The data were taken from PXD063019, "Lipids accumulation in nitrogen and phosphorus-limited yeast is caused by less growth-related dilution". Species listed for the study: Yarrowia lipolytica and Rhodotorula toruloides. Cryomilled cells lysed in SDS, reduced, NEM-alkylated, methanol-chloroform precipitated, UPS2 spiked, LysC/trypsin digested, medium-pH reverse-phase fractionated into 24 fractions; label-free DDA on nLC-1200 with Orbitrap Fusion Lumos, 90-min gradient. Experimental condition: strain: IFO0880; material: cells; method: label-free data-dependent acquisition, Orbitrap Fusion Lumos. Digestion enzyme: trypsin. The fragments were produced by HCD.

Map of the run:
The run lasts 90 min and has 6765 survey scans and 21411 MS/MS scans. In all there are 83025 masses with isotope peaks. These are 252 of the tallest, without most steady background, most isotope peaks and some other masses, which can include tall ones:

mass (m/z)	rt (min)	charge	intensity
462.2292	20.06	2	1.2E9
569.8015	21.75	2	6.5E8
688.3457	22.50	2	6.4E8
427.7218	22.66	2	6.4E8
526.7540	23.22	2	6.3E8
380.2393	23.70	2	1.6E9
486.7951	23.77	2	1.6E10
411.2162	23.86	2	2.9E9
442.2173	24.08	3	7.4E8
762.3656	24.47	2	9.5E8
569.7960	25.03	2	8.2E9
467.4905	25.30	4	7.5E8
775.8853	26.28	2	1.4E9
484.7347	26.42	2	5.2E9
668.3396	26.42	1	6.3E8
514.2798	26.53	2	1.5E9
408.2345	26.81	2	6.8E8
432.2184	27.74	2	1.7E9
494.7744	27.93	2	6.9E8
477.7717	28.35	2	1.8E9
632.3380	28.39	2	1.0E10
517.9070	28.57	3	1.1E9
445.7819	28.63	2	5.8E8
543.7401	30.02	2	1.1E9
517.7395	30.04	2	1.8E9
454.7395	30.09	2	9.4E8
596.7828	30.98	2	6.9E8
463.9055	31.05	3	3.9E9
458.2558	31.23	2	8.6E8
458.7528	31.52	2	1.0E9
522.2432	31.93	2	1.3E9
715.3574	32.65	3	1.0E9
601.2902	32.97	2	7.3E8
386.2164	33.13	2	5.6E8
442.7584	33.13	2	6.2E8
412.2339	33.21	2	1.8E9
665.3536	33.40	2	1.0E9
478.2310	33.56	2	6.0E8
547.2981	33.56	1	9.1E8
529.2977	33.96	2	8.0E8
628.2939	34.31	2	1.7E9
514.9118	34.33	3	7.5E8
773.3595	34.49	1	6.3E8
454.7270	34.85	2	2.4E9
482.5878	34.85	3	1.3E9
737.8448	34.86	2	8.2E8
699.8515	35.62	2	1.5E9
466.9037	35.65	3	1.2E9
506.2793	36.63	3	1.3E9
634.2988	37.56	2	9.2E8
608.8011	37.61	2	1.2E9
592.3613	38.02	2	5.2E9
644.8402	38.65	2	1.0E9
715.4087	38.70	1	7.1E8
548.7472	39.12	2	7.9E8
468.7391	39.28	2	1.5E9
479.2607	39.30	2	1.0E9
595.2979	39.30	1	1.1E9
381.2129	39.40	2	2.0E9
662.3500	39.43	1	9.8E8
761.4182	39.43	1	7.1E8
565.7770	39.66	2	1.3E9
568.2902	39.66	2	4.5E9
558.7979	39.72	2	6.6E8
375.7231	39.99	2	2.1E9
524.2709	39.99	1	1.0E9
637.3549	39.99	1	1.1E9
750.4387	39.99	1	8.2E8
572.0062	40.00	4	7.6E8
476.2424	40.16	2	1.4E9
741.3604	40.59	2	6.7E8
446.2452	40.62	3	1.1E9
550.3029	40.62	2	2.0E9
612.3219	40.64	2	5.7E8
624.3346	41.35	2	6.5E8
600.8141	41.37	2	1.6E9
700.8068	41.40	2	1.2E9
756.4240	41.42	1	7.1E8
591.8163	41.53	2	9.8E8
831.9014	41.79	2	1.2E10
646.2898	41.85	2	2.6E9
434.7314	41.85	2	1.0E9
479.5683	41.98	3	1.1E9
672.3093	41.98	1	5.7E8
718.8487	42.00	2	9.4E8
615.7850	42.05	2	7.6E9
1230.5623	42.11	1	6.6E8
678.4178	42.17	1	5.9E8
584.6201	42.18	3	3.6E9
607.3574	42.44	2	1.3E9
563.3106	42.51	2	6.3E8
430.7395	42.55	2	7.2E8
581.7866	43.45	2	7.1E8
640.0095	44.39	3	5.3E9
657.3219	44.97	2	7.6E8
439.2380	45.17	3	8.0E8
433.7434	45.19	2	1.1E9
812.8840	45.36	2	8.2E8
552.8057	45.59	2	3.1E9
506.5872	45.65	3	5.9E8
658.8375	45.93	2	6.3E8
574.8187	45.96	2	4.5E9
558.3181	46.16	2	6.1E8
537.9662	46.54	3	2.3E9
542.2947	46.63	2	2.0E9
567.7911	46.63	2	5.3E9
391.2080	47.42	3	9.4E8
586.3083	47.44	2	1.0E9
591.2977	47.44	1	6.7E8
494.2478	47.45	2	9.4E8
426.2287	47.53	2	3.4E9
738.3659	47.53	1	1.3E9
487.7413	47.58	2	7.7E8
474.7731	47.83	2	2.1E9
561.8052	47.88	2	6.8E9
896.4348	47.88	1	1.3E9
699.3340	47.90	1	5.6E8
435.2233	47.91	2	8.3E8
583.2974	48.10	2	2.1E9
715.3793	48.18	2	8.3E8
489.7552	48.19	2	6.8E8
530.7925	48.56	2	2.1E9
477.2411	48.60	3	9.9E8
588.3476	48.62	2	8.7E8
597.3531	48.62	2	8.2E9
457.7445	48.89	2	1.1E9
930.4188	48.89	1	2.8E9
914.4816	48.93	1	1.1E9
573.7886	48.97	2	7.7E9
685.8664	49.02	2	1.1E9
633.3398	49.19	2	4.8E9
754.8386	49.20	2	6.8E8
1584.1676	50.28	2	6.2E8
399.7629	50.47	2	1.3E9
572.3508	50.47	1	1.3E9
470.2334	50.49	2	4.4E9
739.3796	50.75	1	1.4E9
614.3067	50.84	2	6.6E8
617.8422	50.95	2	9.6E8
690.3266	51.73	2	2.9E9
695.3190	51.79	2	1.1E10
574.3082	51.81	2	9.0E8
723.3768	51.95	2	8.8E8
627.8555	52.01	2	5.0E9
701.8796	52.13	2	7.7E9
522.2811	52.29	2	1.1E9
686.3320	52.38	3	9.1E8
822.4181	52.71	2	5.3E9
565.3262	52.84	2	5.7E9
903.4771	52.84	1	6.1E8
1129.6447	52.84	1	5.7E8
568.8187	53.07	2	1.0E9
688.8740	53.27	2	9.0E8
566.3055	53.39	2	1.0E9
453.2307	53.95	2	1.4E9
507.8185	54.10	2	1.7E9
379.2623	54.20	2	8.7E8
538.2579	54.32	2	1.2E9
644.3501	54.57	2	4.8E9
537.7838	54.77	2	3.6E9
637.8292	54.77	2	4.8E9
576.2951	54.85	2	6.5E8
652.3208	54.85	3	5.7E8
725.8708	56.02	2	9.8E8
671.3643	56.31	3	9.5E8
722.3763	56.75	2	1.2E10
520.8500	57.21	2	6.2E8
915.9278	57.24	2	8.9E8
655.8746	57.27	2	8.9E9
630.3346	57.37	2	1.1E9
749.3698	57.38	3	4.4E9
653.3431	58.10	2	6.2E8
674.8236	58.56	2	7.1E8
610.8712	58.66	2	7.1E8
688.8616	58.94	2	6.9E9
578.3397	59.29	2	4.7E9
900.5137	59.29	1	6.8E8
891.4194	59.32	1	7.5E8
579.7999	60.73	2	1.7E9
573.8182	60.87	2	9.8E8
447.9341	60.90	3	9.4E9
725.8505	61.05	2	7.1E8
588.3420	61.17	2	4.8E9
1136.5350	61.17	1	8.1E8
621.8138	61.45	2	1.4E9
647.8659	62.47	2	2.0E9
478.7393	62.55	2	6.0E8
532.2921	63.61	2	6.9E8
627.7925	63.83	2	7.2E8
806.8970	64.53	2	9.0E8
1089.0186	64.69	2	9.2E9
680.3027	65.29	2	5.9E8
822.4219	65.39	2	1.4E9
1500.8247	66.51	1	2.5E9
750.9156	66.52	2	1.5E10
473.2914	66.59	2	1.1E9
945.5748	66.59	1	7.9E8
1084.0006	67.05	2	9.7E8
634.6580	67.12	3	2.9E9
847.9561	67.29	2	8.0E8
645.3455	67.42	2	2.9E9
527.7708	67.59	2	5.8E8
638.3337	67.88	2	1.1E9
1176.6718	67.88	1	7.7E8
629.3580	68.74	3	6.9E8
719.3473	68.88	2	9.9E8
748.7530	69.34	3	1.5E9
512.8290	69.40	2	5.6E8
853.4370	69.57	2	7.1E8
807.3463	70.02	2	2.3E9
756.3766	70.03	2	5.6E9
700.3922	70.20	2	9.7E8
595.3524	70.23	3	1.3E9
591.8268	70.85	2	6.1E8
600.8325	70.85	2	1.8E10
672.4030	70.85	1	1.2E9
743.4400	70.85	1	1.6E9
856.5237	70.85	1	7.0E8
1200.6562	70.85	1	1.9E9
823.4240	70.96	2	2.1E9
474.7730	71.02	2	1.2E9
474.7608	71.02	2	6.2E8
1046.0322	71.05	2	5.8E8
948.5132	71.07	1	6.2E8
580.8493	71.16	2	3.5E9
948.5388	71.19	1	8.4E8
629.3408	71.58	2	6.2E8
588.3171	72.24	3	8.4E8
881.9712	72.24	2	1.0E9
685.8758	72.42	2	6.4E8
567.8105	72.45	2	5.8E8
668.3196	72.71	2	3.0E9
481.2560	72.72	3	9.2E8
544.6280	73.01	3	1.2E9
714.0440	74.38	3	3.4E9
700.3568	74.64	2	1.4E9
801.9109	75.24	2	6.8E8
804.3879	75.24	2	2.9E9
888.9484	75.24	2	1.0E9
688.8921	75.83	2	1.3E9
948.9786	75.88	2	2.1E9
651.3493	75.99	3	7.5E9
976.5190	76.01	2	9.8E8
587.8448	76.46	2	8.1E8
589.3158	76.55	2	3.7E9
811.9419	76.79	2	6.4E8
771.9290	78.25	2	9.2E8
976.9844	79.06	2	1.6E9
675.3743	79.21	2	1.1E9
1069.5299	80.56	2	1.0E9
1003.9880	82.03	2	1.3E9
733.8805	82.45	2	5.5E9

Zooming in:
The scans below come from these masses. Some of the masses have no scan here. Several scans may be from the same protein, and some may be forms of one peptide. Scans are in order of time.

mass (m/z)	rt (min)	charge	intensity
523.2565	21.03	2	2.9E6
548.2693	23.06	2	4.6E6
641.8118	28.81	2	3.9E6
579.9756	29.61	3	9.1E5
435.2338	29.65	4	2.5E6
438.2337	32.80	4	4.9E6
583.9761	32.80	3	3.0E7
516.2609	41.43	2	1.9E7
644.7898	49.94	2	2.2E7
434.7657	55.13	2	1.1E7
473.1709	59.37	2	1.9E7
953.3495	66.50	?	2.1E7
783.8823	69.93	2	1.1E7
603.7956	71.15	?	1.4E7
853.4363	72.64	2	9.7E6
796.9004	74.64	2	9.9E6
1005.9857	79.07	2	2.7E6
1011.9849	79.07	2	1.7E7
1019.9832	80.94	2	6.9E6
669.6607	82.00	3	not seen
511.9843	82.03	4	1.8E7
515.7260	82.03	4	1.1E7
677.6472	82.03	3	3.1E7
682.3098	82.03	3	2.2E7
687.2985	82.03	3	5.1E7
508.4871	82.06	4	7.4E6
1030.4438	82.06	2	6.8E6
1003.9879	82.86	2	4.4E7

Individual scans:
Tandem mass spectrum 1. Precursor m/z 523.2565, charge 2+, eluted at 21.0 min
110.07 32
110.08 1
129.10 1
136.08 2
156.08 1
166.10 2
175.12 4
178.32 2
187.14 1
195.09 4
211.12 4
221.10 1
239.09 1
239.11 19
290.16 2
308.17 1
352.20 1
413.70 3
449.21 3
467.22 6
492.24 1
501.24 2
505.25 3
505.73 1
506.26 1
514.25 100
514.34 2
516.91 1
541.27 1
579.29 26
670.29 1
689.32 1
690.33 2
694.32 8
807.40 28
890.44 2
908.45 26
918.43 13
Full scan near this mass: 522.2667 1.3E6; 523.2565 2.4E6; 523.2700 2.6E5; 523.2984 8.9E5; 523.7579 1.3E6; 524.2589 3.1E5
Peak assignments:
110.07	Imm-H
136.08	Imm-Y
175.12	y1
211.12	a2
221.10	b2-18
239.11	b2
352.20	b3
449.21	b4-18
467.22	b4
514.25	p-18^2+
579.29	y5
694.32	y6
807.40	y7
890.44	y8-18
908.45	y8
Ranking:
- HTLDGPSYR, probability 0.99
From: Proteophosphoglycan 5 (AAT19DRAFT_9483, A0A2T0A2B0)

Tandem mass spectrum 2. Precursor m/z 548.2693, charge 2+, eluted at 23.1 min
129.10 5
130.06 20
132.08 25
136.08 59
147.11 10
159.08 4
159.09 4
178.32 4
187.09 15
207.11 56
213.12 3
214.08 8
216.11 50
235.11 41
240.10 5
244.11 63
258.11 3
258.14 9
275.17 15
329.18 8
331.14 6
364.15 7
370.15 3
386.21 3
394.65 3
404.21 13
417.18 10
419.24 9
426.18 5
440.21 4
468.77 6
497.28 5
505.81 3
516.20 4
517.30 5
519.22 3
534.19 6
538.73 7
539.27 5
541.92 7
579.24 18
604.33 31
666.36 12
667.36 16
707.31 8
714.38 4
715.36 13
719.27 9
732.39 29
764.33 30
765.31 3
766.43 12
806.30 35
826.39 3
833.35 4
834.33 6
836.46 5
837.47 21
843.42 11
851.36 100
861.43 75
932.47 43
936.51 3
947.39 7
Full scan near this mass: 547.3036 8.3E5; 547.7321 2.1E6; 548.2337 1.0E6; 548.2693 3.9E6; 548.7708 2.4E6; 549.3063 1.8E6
Peak assignments:
129.10	y1-18
136.08	Imm-Y
147.11	y1
207.11	a2
235.11	b2
240.10	int. EQ-18
258.11	int. EQ
258.14	y3-17
275.17	y3
329.18	int. QSI
364.15	b3
386.21	y4-18
404.21	y4
517.30	y5
539.27	p-18^2+
579.24	b5
604.33	y6
714.38	y7-18
715.36	y7-17
732.39	y7
843.42	y8-18
861.43	y8
932.47	y9
Ranking:
- YAEQSIEGAK, probability 0.99
From: Phosphoglucomutase 1 (AAT19DRAFT_13711, A0A2T0ACE9)

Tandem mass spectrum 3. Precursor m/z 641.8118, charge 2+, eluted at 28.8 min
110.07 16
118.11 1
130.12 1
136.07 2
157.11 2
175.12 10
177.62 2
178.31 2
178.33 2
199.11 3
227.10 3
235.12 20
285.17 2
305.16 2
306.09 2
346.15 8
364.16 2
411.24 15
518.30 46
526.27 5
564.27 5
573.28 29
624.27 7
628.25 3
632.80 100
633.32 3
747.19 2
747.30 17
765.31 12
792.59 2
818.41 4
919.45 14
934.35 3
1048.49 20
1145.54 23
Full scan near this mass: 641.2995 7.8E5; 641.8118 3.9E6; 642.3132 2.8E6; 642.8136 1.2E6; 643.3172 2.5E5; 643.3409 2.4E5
Peak assignments:
110.07	Imm-H
157.11	y1-18
175.12	y1
199.11	int. PE-28
227.10	int. PE
235.12	b2
305.16	y2-17
346.15	b3-18
364.16	b3
518.30	y4
564.27	y10-18^2+
573.28	y10^2+
628.25	int. PETAND
632.80	p-18^2+
747.30	b7-18
765.31	b7
818.41	y7
919.45	y8
1048.49	y9
1145.54	y10
Ranking:
- HPETANDPVFR, probability 0.99
From: Citrate synthase (FGENESH: predicted gene_15.241, A0A0K3CN89)

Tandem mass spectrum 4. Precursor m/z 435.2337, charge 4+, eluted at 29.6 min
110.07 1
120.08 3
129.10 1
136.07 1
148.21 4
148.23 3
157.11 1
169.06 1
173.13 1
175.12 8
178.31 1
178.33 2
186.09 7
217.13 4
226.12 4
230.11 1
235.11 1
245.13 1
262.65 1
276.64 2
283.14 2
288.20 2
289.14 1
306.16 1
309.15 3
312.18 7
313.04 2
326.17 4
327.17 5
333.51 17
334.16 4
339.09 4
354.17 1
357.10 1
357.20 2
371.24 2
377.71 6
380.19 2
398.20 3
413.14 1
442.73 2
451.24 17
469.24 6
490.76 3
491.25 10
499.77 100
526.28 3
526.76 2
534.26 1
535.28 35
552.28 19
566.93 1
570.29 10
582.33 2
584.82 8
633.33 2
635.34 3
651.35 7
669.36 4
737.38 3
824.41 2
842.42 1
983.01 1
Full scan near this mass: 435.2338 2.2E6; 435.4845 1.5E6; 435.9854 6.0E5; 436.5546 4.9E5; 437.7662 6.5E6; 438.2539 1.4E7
Peak assignments:
110.07	Imm-H
120.08	Imm-F
157.11	y1-18
175.12	y1
217.13	int. PF-28
226.12	b2
230.11	int. QT
235.11	int. FS
245.13	int. PF
309.15	b3-18
327.17	b3
333.51	y8^3+
357.20	y9^3+
377.71	y6^2+
380.19	b4-18
398.20	b4
442.73	y7-17^2+
451.24	y7^2+
469.24	b5
490.76	y8-18^2+
491.25	y8-17^2+
499.77	y8^2+
526.28	y9-18^2+
535.28	y9^2+
552.28	b6-18
570.29	b6
584.82	y10^2+
635.34	y11^2+
651.35	b7-18
669.36	b7
737.38	y6-17
Ranking:
- PQTAATVAPFSQAHRR, probability 0.99
From: NADH dehydrogenase [ubiquinone] 1 beta subcomplex subunit 9 (FGENESH: predicted gene_12.222, A0A061ATK7)

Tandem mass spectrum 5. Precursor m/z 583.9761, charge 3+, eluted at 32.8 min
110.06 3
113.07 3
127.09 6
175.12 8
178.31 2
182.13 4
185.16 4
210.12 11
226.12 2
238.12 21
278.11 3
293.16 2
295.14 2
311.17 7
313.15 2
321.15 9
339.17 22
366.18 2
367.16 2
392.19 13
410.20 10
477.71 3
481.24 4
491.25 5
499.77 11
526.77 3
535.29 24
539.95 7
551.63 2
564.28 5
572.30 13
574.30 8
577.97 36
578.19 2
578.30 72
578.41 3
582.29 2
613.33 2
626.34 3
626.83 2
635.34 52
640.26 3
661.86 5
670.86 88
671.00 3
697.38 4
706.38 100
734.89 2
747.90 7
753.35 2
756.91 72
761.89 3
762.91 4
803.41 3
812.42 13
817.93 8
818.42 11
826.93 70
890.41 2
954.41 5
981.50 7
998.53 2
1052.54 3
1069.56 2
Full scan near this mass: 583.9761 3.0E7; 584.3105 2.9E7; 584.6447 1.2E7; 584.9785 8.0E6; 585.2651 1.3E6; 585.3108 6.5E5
Peak assignments:
175.12	y1
311.17	a3
321.15	b3-18
339.17	b3
392.19	b4-18
410.20	b4
481.24	b5
491.25	y8-17^2+
499.77	y8^2+
526.77	y9-17^2+
535.29	y9^2+
564.28	b6-18
577.97	p-18^3+
578.30	p-17^3+
582.29	b6
626.34	y11-18^2+
626.83	y11-17^2+
635.34	y11^2+
661.86	y12-18^2+
670.86	y12^2+
697.38	y13-18^2+
706.38	y13^2+
981.50	y8-17
998.53	y8
1052.54	y9-17
1069.56	y9
Ranking:
- (ac)-PQAAATVAPFSQAHRR, probability 0.90
From: a variant or close relative of NADH dehydrogenase [ubiquinone] 1 beta subcomplex subunit 9 (FGENESH: predicted gene_12.222, A0A061ATK7)

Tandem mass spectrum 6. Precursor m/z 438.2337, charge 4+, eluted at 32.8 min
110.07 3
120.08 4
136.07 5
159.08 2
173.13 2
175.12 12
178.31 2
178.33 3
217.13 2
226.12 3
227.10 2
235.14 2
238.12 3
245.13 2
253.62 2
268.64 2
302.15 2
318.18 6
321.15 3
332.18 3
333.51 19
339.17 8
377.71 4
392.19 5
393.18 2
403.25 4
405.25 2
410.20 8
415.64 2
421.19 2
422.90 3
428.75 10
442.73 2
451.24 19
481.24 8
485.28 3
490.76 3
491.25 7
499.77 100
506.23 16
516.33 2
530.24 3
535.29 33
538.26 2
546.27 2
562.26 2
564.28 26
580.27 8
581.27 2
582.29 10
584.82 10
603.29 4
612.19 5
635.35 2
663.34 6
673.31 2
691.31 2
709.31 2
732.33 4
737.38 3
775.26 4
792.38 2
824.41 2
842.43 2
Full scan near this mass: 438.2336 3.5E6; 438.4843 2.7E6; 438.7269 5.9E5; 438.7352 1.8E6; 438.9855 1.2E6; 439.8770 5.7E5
The same neutral mass as scan 5, at another charge and at about the same time. The peaks in common include scan 5's b3, b4, b5, b6, y1, y8^2+, y9^2+ and y11^2+.
Peak assignments:
110.07	Imm-H
120.08	Imm-F
175.12	y1
217.13	int. PF-28
245.13	int. PF
321.15	b3-18
333.51	y8^3+
339.17	b3
377.71	y6^2+
392.19	b4-18
393.18	b4-17
410.20	b4
442.73	y7-17^2+
451.24	y7^2+
481.24	b5
490.76	y8-18^2+
491.25	y8-17^2+
499.77	y8^2+
535.29	y9^2+
564.28	b6-18
582.29	b6
584.82	y10^2+
635.35	y11^2+
663.34	b7-18
737.38	y6-17
Ranking:
- (ac)-PQAAATVAPFSQAHRR, probability 0.99
From: a variant or close relative of NADH dehydrogenase [ubiquinone] 1 beta subcomplex subunit 9 (FGENESH: predicted gene_12.222, A0A061ATK7)
Likely also present: YRADPEEFER, charge 3, m/z 437.87; its peaks: b4 506.23, y4 580.27, b5 603.29, y5 709.31, b6 732.33

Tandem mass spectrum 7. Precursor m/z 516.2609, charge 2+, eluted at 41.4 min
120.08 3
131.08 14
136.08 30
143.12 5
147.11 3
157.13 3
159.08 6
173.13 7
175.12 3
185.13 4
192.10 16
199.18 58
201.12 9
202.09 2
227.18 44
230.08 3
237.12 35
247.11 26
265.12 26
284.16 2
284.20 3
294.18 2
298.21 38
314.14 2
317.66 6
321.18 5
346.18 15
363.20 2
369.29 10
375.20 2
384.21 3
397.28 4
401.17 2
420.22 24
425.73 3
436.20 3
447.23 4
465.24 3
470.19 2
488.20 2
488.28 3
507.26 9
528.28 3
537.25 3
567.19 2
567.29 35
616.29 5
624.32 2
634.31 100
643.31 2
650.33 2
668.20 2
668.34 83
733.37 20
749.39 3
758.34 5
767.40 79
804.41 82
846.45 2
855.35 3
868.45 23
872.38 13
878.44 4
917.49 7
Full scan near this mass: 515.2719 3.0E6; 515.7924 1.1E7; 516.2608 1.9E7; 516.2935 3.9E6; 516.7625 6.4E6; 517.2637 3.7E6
Peak assignments:
120.08	Imm-F
131.08	int. GT-28
136.08	Imm-Y
159.08	int. GT
173.13	int. TV-28
175.12	y1
201.12	int. TV
237.12	a2
247.11	b2-18
265.12	b2
346.18	b3-18
363.20	y3
375.20	y7-18^2+
384.21	y7^2+
420.22	y4
425.73	y8-18^2+
447.23	b4-18
465.24	b4
507.26	p-18^2+
567.29	y5
650.33	y6-18
668.34	y6
749.39	y7-18
767.40	y7
868.45	y8
Ranking:
- YTVTFGTSR, probability 0.99
From: Citrate synthase (FGENESH: predicted gene_15.241, A0A0K3CN89)

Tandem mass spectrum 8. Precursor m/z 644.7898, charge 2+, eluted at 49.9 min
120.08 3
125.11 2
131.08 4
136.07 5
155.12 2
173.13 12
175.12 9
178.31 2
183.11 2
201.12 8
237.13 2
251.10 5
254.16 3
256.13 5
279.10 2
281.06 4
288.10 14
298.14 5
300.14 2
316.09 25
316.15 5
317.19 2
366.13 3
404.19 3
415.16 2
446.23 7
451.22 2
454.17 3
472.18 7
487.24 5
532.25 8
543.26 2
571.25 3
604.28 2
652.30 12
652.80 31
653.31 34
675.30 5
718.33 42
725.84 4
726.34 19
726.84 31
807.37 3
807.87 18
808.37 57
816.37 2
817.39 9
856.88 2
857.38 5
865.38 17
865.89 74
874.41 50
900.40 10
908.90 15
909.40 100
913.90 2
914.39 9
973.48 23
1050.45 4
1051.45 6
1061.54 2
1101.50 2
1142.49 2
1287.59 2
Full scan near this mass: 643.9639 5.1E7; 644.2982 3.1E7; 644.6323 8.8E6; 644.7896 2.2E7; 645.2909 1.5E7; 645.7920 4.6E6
Peak assignments: no ion series assigned
Ranking: unassigned

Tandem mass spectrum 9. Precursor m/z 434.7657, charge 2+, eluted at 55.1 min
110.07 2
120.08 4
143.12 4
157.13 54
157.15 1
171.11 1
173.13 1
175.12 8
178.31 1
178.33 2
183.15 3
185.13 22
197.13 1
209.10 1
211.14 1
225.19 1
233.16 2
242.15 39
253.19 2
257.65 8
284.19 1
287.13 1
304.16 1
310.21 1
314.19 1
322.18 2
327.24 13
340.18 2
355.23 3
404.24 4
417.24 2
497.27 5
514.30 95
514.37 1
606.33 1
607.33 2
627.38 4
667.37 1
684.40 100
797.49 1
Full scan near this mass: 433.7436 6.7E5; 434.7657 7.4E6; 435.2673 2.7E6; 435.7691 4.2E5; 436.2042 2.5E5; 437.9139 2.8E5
Peak assignments:
143.12	int. LG-28
157.13	a2
171.11	int. LG
175.12	y1
183.15	int. LP-28
185.13	b2
211.14	int. LP
242.15	b3
257.65	y4^2+
284.19	int. LGL
287.13	y2-17
304.16	y2
314.19	y5^2+
327.24	a4
340.18	int. PIE
355.23	b4
417.24	y3
497.27	y4-17
514.30	y4
627.38	y5
667.37	y6-17
684.40	y6
797.49	y7
Ranking:
- ALGLPIER, probability 0.99
From: Citrate synthase (FGENESH: predicted gene_15.241, A0A0K3CN89)

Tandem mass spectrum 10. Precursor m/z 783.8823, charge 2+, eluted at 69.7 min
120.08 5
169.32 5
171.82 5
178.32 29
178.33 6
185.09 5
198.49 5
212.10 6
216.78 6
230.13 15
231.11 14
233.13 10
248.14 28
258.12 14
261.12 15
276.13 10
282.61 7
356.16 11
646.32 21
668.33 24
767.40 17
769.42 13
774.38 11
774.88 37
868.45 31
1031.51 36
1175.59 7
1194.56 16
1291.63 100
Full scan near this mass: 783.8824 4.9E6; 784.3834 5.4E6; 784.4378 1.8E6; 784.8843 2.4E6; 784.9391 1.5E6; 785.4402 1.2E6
Compared with scan 7, this peptide measures about 535.24 Da heavier. Shared peaks include that scan's y6, y7 and y8.
Peak assignments:
120.08	Imm-F
233.13	int. PY-28
248.14	a2
258.12	b2-18
261.12	int. PY
276.13	b2
356.16	b3-17
646.32	y11^2+
668.33	y6
767.40	y7
774.88	p-18^2+
868.45	y8
1031.51	y9
1291.63	y11
Ranking:
- QFPYYTVTFGTSR, probability 0.99
From: Citrate synthase (FGENESH: predicted gene_15.241, A0A0K3CN89)

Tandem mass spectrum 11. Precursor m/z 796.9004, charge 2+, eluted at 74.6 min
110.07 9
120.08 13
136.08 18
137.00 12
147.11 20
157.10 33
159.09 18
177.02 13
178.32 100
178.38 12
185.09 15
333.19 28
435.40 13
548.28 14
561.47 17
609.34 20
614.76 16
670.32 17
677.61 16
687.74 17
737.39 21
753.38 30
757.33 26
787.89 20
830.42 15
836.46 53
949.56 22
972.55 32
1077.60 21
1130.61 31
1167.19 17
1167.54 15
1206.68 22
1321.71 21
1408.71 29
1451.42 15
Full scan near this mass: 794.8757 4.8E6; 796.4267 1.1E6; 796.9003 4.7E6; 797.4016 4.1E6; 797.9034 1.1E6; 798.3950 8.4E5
Peak assignments:
136.08	Imm-Y
147.11	y1
157.10	a2
159.09	Imm-W
185.09	b2
333.19	y2
609.34	y4
737.39	y5
753.38	y12^2+
757.33	b7
787.89	p-18^2+
836.46	y6
1077.60	y8
1408.71	y11
Ranking:
- SPSDEQIVQYIWK, probability 0.99
From: Citrate synthase (FGENESH: predicted gene_15.241, A0A0K3CN89)

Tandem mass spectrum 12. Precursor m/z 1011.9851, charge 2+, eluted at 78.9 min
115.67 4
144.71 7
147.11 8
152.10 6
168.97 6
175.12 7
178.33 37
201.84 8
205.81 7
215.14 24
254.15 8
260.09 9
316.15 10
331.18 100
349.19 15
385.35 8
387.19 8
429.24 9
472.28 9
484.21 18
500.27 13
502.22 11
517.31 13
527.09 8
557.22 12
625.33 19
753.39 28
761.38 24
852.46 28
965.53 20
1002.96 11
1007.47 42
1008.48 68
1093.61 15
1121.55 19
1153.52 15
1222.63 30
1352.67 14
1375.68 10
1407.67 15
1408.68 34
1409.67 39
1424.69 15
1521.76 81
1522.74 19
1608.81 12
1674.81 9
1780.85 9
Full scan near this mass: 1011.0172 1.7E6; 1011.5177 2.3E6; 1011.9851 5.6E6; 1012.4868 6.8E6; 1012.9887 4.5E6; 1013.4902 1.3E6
Peak assignments:
147.11	y1
215.14	a2
260.09	int. GDS
331.18	y2-18
349.19	y2
484.21	b5-18
502.22	b5
557.22	int. PSDEQ
625.33	y4
753.39	y5
761.38	y12^2+
852.46	y6
965.53	y7
1093.61	y8
1153.52	b11-18
1222.63	y9
1407.67	y11-17
1424.69	y11
1521.76	y12
1608.81	y13
1674.81	b15
1780.85	y15
Ranking:
- ELGDSPSDEQIVQYIW(ox)K, probability 0.90
From: Citrate synthase (FGENESH: predicted gene_15.241, A0A0K3CN89)

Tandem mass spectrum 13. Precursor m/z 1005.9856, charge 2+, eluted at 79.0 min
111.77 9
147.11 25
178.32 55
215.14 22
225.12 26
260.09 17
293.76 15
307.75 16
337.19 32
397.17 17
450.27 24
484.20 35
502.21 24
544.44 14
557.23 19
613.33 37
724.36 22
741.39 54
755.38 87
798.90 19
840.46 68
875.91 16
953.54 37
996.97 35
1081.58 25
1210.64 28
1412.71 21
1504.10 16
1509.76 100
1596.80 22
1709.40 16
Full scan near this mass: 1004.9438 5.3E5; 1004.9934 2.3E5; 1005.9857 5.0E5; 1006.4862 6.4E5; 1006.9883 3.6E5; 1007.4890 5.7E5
Against scan 12, the neutral mass is about 12.00 Da lighter. The peaks in common include that scan's b5 and y1. Moved by the same mass: that scan's y2 to 337.19, y4 to 613.33, y5 to 741.39, y6 to 840.46, y7 to 953.54.
Peak assignments:
147.11	y1
215.14	a2
225.12	b2-18
260.09	int. GDS
337.19	y2
397.17	b4-18
450.27	y3
484.20	b5-18
502.21	b5
613.33	y4
724.36	y5-17
741.39	y5
755.38	y12^2+
798.90	y13^2+
840.46	y6
875.91	y15-18^2+
953.54	y7
996.97	p-18^2+
1081.58	y8
1210.64	y9
1412.71	y11
1509.76	y12
1596.80	y13
Ranking:
- ELGDSPSDEQIVQYIW(kyn)K, probability 0.90
From: Citrate synthase (FGENESH: predicted gene_15.241, A0A0K3CN89)

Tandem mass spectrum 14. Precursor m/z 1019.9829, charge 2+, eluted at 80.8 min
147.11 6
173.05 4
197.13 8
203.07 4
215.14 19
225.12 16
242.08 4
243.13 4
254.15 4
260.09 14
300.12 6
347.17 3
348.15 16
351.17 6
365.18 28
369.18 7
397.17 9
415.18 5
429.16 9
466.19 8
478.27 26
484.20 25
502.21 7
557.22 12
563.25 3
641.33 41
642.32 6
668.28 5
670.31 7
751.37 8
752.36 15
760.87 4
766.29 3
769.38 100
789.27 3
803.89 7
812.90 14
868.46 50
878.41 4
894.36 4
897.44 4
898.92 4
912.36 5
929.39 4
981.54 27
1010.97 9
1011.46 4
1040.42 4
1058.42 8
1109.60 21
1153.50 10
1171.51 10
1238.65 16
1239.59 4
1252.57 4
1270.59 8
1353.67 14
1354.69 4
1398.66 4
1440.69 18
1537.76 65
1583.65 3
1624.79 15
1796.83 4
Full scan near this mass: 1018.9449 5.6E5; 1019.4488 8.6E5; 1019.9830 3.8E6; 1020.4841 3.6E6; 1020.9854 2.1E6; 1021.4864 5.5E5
Relative to scan 12, the neutral mass is about 16.00 Da heavier. The peaks in common include scan 12's b5 and y1. Shifted by that mass: that scan's y2 to 365.18, y4 to 641.33, y5 to 769.38, y6 to 868.46, y7 to 981.54.
Peak assignments:
147.11	y1
173.05	int. GD
203.07	int. DS
215.14	a2
225.12	b2-18
242.08	int. GDS-18
243.13	b2
260.09	int. GDS
300.12	int. DSP
347.17	y2-18
348.15	y2-17
365.18	y2
397.17	b4-18
415.18	b4
429.16	int. PSDE
478.27	y3
484.20	b5-18
502.21	b5
557.22	int. PSDEQ
641.33	y4
668.28	b7-18
670.31	int. PSDEQI
752.36	y5-17
760.87	y12-17^2+
769.38	y5
803.89	y13-18^2+
812.90	y13^2+
868.46	y6
898.92	y15^2+
912.36	b9-18
981.54	y7
1010.97	p-18^2+
1011.46	p-17^2+
1040.42	b10-18
1058.42	b10
1109.60	y8
1153.50	b11-18
1171.51	b11
1238.65	y9
1252.57	b12-18
1270.59	b12
1353.67	y10
1398.66	b13
1440.69	y11
1537.76	y12
1624.79	y13
1796.83	y15
Ranking:
- ELGDSPSDEQIVQYIW(diox)K, probability 0.90
From: Citrate synthase (FGENESH: predicted gene_15.241, A0A0K3CN89)

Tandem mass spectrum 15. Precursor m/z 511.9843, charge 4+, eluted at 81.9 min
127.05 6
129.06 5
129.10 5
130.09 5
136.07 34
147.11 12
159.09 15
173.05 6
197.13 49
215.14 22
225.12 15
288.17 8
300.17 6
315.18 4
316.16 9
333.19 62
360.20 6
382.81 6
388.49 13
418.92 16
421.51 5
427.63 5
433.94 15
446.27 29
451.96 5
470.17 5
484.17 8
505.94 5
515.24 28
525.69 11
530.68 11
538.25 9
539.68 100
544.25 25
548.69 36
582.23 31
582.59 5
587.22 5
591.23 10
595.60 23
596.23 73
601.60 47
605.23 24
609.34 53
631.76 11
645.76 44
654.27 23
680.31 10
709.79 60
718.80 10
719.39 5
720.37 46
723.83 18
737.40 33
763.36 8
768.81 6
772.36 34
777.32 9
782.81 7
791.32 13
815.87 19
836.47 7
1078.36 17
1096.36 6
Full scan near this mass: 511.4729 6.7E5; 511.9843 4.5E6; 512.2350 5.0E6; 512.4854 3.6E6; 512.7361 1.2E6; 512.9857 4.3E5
Against scan 13, the neutral mass is about 33.95 Da heavier. Shared peaks include scan 13's y1. Moved by the same mass, divided by the ion's charge: that scan's y12^2+ to 772.36, y13^2+ to 815.87.
Peak assignments:
129.10	y1-18
130.09	y1-17
136.07	Imm-Y
147.11	y1
159.09	Imm-W
215.14	a2
225.12	b2-18
315.18	y2-18
316.16	y2-17
333.19	y2
446.27	y3
609.34	y4
680.31	y10^2+
720.37	y5-17
723.83	y11^2+
737.40	y5
763.36	y12-18^2+
772.36	y12^2+
815.87	y13^2+
836.47	y6
1078.36	b10-18
1096.36	b10
Ranking:
- ELGDSPSDEQIVQYIWK and a calcium ion in place of two protons (+37.947 Da), position not fixed by the fragments, probability 0.90
From: Citrate synthase (FGENESH: predicted gene_15.241, A0A0K3CN89)

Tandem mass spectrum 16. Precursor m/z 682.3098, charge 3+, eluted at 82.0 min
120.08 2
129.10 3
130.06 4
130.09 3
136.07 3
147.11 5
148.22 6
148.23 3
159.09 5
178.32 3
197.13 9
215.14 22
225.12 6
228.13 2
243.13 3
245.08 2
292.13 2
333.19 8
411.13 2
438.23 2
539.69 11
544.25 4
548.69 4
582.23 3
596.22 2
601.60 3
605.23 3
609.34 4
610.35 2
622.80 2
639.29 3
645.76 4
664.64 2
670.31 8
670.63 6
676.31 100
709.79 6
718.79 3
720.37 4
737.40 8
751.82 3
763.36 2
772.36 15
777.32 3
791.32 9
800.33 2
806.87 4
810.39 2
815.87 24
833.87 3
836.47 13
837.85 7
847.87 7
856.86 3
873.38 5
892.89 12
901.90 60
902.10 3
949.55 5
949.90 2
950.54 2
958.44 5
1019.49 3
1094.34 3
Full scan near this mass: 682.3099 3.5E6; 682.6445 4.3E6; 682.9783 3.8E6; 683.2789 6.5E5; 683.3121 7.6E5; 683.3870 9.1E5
Same neutral mass as scan 15, at another charge and at about the same time. The peaks in common include scan 15's y1, y2, y4, y5, y6, y12^2+ and y13^2+.
Peak assignments:
129.10	y1-18
130.09	y1-17
136.07	Imm-Y
147.11	y1
159.09	Imm-W
215.14	a2
225.12	b2-18
228.13	int. VQ
243.13	b2
292.13	int. QY
333.19	y2
601.60	y15^3+
609.34	y4
622.80	y9^2+
639.29	y16^3+
676.31	p-18^3+
720.37	y5-17
737.40	y5
763.36	y12-18^2+
772.36	y12^2+
806.87	y13-18^2+
815.87	y13^2+
836.47	y6
873.38	y14^2+
892.89	y15-18^2+
901.90	y15^2+
949.55	y7
958.44	y16^2+
Ranking:
- ELGDSPSDEQIVQYIWK with a calcium ion in place of two protons (+37.947 Da) (unlocalised), probability 0.90
From: Citrate synthase (FGENESH: predicted gene_15.241, A0A0K3CN89)

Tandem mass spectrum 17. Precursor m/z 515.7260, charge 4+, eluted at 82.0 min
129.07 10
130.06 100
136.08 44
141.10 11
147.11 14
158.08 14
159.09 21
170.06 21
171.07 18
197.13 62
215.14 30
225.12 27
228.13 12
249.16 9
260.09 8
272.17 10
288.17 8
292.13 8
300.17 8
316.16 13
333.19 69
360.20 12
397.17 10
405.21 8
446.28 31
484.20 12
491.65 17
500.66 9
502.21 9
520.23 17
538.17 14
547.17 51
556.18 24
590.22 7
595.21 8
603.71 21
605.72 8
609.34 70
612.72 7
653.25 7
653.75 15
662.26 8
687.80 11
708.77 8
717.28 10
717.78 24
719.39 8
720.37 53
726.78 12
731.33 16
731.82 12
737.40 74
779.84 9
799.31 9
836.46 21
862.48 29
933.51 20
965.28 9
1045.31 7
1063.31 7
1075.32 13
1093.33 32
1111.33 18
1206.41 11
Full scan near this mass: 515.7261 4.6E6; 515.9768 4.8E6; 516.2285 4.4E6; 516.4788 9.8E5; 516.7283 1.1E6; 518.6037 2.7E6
Compared with scan 15, the neutral mass is about 14.97 Da heavier. The peaks in common include scan 15's y1, y2, y3, y4, y5 and y6. Shifted by that mass, divided by the ion's charge: that scan's b10 to 1111.33, y10^2+ to 687.80, y12^2+ to 779.84.
Peak assignments:
136.08	Imm-Y
147.11	y1
159.09	Imm-W
215.14	a2
225.12	b2-18
228.13	int. VQ
260.09	int. GDS
272.17	int. IW-28
292.13	int. QY
300.17	int. IW
316.16	y2-17
333.19	y2
397.17	b4-18
405.21	int. QYI
446.28	y3
484.20	b5-18
502.21	b5
609.34	y4
687.80	y10^2+
720.37	y5-17
737.40	y5
779.84	y12^2+
836.46	y6
965.28	b9-18
1093.33	b10-18
1111.33	b10
1206.41	b11-18
Ranking:
- ELGDSPSDEQIVQYIWK + an iron(III) ion in place of three protons (+52.911 Da) (site open), probability 0.90
From: Citrate synthase (FGENESH: predicted gene_15.241, A0A0K3CN89)

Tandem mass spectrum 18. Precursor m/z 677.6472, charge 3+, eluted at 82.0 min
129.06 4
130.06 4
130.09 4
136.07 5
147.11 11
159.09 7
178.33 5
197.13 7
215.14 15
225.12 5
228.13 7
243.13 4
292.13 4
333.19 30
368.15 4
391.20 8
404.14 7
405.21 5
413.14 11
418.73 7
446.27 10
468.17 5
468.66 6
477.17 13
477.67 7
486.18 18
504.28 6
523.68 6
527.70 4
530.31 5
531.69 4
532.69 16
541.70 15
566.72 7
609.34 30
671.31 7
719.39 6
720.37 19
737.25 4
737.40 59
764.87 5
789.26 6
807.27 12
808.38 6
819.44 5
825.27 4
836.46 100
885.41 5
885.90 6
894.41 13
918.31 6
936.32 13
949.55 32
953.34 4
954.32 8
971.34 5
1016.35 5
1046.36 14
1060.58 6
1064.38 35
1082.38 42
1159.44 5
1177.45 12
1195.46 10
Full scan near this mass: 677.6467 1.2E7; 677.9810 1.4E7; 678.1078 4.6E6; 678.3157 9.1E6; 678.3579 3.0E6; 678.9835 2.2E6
Compared with scan 16, this peptide measures about 13.99 Da lighter. Recurring here: that scan's b2, y1, y2, y4, y5, y6 and y7.
Peak assignments:
130.09	y1-17
136.07	Imm-Y
147.11	y1
159.09	Imm-W
215.14	a2
225.12	b2-18
228.13	int. VQ
243.13	b2
292.13	int. QY
333.19	y2
391.20	int. VQY
405.21	int. QYI
418.73	y6^2+
446.27	y3
504.28	int. IVQY
609.34	y4
720.37	y5-17
737.40	y5
807.27	b8-18
819.44	y6-17
825.27	b8
836.46	y6
885.90	y15-18^2+
936.32	b9-18
949.55	y7
954.32	b9
1060.58	y8-17
1064.38	b10-18
1082.38	b10
1177.45	b11-18
1195.46	b11
Ranking:
- ELGDSPSDEQIVQYIWK and an aluminium ion in place of three protons (+23.958 Da), position not fixed by the fragments, probability 0.90
From: Citrate synthase (FGENESH: predicted gene_15.241, A0A0K3CN89)

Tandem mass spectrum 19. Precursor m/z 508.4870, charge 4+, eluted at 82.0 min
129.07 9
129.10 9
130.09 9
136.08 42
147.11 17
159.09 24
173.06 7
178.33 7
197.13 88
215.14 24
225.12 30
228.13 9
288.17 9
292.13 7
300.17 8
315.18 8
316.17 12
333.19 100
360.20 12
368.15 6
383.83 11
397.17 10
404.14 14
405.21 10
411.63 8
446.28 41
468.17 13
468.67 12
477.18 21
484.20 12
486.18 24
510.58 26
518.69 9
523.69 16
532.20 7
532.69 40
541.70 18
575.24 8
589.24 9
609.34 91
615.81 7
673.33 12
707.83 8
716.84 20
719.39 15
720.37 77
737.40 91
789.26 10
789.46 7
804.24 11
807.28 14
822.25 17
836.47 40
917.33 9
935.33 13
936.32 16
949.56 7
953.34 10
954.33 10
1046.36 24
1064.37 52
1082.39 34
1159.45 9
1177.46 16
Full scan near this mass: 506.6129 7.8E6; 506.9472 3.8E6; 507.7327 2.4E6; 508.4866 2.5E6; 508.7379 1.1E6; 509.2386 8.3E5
The same neutral mass as scan 18, at another charge and at about the same time. A modification may sit on another residue here, which would move the fragments between the two sites. Shared peaks include that scan's b10, y1, y2, y3, y4, y5, y6 and y7.
Peak assignments:
129.10	y1-18
130.09	y1-17
136.08	Imm-Y
147.11	y1
159.09	Imm-W
173.06	int. GD
215.14	a2
225.12	b2-18
228.13	int. VQ
292.13	int. QY
300.17	int. IW
315.18	y2-18
316.17	y2-17
333.19	y2
397.17	b4-18
405.21	int. QYI
446.28	y3
484.20	b5-18
609.34	y4
615.81	y9^2+
673.33	y10^2+
707.83	y11-18^2+
716.84	y11^2+
720.37	y5-17
737.40	y5
836.47	y6
936.32	b9-18
949.56	y7
954.33	b9
1064.37	b10-18
1082.39	b10
1177.46	b11-18
Ranking:
- ELGDSPSDEQIVQYIWK plus an aluminium ion in place of three protons (+23.958 Da), site not determined, probability 0.90
From: Citrate synthase (FGENESH: predicted gene_15.241, A0A0K3CN89)

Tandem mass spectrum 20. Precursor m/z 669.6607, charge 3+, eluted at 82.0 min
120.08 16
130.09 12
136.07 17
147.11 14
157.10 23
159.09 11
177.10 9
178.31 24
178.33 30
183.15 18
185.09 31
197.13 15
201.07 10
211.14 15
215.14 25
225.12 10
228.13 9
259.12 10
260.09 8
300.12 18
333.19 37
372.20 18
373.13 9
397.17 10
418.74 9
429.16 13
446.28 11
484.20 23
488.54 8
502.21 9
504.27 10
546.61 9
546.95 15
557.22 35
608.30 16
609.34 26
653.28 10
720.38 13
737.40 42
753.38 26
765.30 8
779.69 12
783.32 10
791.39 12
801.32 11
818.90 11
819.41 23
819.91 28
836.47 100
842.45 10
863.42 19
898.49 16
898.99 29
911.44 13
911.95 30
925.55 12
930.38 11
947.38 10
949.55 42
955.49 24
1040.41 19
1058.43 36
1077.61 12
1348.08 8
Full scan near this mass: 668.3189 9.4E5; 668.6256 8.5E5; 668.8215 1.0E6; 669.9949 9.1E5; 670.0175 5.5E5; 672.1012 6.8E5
Compared with scan 13, the neutral mass is about 4.00 Da lighter. Shared peaks include scan 13's b5 and y1. Shifted by that mass: scan 13's y2 to 333.19, y3 to 446.28, y4 to 609.34, y5 to 737.40, y6 to 836.47.
Peak assignments:
130.09	y1-17
136.07	Imm-Y
147.11	y1
157.10	int. SP-28
159.09	Imm-W
185.09	int. SP
215.14	a2
225.12	b2-18
228.13	int. VQ
260.09	int. GDS
300.12	int. DSP
333.19	y2
397.17	b4-18
418.74	y6^2+
429.16	int. PSDE
446.28	y3
484.20	b5-18
502.21	b5
557.22	int. PSDEQ
609.34	y4
737.40	y5
753.38	y12^2+
783.32	b8-18
836.47	y6
949.55	y7
1040.41	b10-18
1058.43	b10
1077.61	y8
Ranking:
- ELGDSPSDEQIVQYIWK, probability 0.99
From: Citrate synthase (FGENESH: predicted gene_15.241, A0A0K3CN89)

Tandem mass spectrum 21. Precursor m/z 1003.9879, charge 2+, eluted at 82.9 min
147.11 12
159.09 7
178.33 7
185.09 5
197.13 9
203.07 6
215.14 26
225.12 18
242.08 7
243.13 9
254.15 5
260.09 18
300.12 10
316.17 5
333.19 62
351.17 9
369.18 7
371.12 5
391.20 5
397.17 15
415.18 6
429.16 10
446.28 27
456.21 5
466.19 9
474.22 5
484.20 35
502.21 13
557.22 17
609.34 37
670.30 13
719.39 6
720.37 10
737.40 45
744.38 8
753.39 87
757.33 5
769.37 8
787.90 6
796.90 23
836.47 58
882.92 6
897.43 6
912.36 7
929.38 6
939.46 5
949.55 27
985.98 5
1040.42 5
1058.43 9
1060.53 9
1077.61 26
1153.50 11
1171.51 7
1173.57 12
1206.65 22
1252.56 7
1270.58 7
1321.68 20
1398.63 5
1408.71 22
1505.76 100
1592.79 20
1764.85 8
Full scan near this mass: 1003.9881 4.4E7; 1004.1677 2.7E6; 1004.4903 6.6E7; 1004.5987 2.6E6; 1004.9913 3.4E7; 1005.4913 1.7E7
Same neutral mass as scan 20, in a different charge state. The peaks in common include scan 20's y2, y3, y4, y5, y6, y7, y8 and y12^2+.
Peak assignments:
147.11	y1
159.09	Imm-W
185.09	int. SP
203.07	int. DS
215.14	a2
225.12	b2-18
242.08	int. GDS-18
243.13	b2
260.09	int. GDS
300.12	int. DSP
316.17	y2-17
333.19	y2
391.20	int. VQY
397.17	b4-18
415.18	b4
429.16	int. PSDE
446.28	y3
474.22	a5
484.20	b5-18
502.21	b5
557.22	int. PSDEQ
609.34	y4
670.30	int. PSDEQI
720.37	y5-17
737.40	y5
744.38	y12-18^2+
753.39	y12^2+
787.90	y13-18^2+
796.90	y13^2+
836.47	y6
882.92	y15^2+
912.36	b9-18
939.46	y16^2+
949.55	y7
1040.42	b10-18
1058.43	b10
1077.61	y8
1153.50	b11-18
1171.51	b11
1206.65	y9
1252.56	b12-18
1270.58	b12
1321.68	y10
1398.63	b13
1408.71	y11
1505.76	y12
1592.79	y13
1764.85	y15
Ranking:
- ELGDSPSDEQIVQYIWK, probability 0.99
From: Citrate synthase (FGENESH: predicted gene_15.241, A0A0K3CN89)

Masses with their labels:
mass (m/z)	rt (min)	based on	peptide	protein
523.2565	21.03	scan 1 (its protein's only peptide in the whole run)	HTLDGPSYR	Proteophosphoglycan 5 (A0A2T0A2B0) (rests on one peptide)
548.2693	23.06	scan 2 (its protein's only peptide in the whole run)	YAEQSIEGAK	Phosphoglucomutase 1 (A0A2T0ACE9) (rests on one peptide)
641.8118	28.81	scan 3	HPETANDPVFR	Citrate synthase (A0A0K3CN89)
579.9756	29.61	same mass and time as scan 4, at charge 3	PQTAATVAPFSQAHRR	NADH dehydrogenase [ubiquinone] 1 beta subcomplex subunit 9 (A0A061ATK7)
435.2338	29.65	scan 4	PQTAATVAPFSQAHRR	NADH dehydrogenase [ubiquinone] 1 beta subcomplex subunit 9 (A0A061ATK7)
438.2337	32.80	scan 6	(ac)-PQAAATVAPFSQAHRR	a variant or close relative of NADH dehydrogenase [ubiquinone] 1 beta subcomplex subunit 9 (A0A061ATK7)
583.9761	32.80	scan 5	(ac)-PQAAATVAPFSQAHRR	a variant or close relative of NADH dehydrogenase [ubiquinone] 1 beta subcomplex subunit 9 (A0A061ATK7)
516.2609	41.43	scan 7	YTVTFGTSR	Citrate synthase (A0A0K3CN89)
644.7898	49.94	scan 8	unknown	-
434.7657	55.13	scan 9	ALGLPIER	Citrate synthase (A0A0K3CN89)
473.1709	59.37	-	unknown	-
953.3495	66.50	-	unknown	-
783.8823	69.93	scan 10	QFPYYTVTFGTSR	Citrate synthase (A0A0K3CN89)
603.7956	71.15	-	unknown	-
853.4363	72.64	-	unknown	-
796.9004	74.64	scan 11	SPSDEQIVQYIWK	Citrate synthase (A0A0K3CN89)
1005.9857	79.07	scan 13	ELGDSPSDEQIVQYIW(kyn)K	Citrate synthase (A0A0K3CN89)
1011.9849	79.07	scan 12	ELGDSPSDEQIVQYIW(ox)K	Citrate synthase (A0A0K3CN89)
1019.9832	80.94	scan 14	ELGDSPSDEQIVQYIW(diox)K	Citrate synthase (A0A0K3CN89)
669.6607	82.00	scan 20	ELGDSPSDEQIVQYIWK	Citrate synthase (A0A0K3CN89)
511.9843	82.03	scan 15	ELGDSPSDEQIVQYIWK with a calcium ion in place of two protons (+37.947 Da) (unlocalised)	Citrate synthase (A0A0K3CN89)
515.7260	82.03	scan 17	ELGDSPSDEQIVQYIWK plus an iron(III) ion in place of three protons (+52.911 Da), site not determined	Citrate synthase (A0A0K3CN89)
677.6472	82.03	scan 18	ELGDSPSDEQIVQYIWK plus an aluminium ion in place of three protons (+23.958 Da), site not determined	Citrate synthase (A0A0K3CN89)
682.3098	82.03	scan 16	ELGDSPSDEQIVQYIWK with a calcium ion in place of two protons (+37.947 Da) (unlocalised)	Citrate synthase (A0A0K3CN89)
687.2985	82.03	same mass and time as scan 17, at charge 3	ELGDSPSDEQIVQYIWK with an iron(III) ion in place of three protons (+52.911 Da); the site is not settled	Citrate synthase (A0A0K3CN89)
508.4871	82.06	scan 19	ELGDSPSDEQIVQYIWK with an aluminium ion in place of three protons (+23.958 Da); the site is not settled	Citrate synthase (A0A0K3CN89)
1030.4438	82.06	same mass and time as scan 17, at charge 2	ELGDSPSDEQIVQYIWK, carrying an iron(III) ion in place of three protons (+52.911 Da) at an undetermined site	Citrate synthase (A0A0K3CN89)
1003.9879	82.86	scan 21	ELGDSPSDEQIVQYIWK	Citrate synthase (A0A0K3CN89)

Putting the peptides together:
- Scans 3, 7, 9, 10, 11, 12, 13, 14, 15, 16, 17, 18, 19, 20 and 21: 6 peptides of Citrate synthase (FGENESH: predicted gene_15.241, A0A0K3CN89). These scans cover residues 311-327, 360-370, 411-423 and 436-443 of its 457 residues.
- Scans 4, 5 and 6: 2 peptides of NADH dehydrogenase [ubiquinone] 1 beta subcomplex subunit 9 (FGENESH: predicted gene_12.222, A0A061ATK7) or of its close relatives.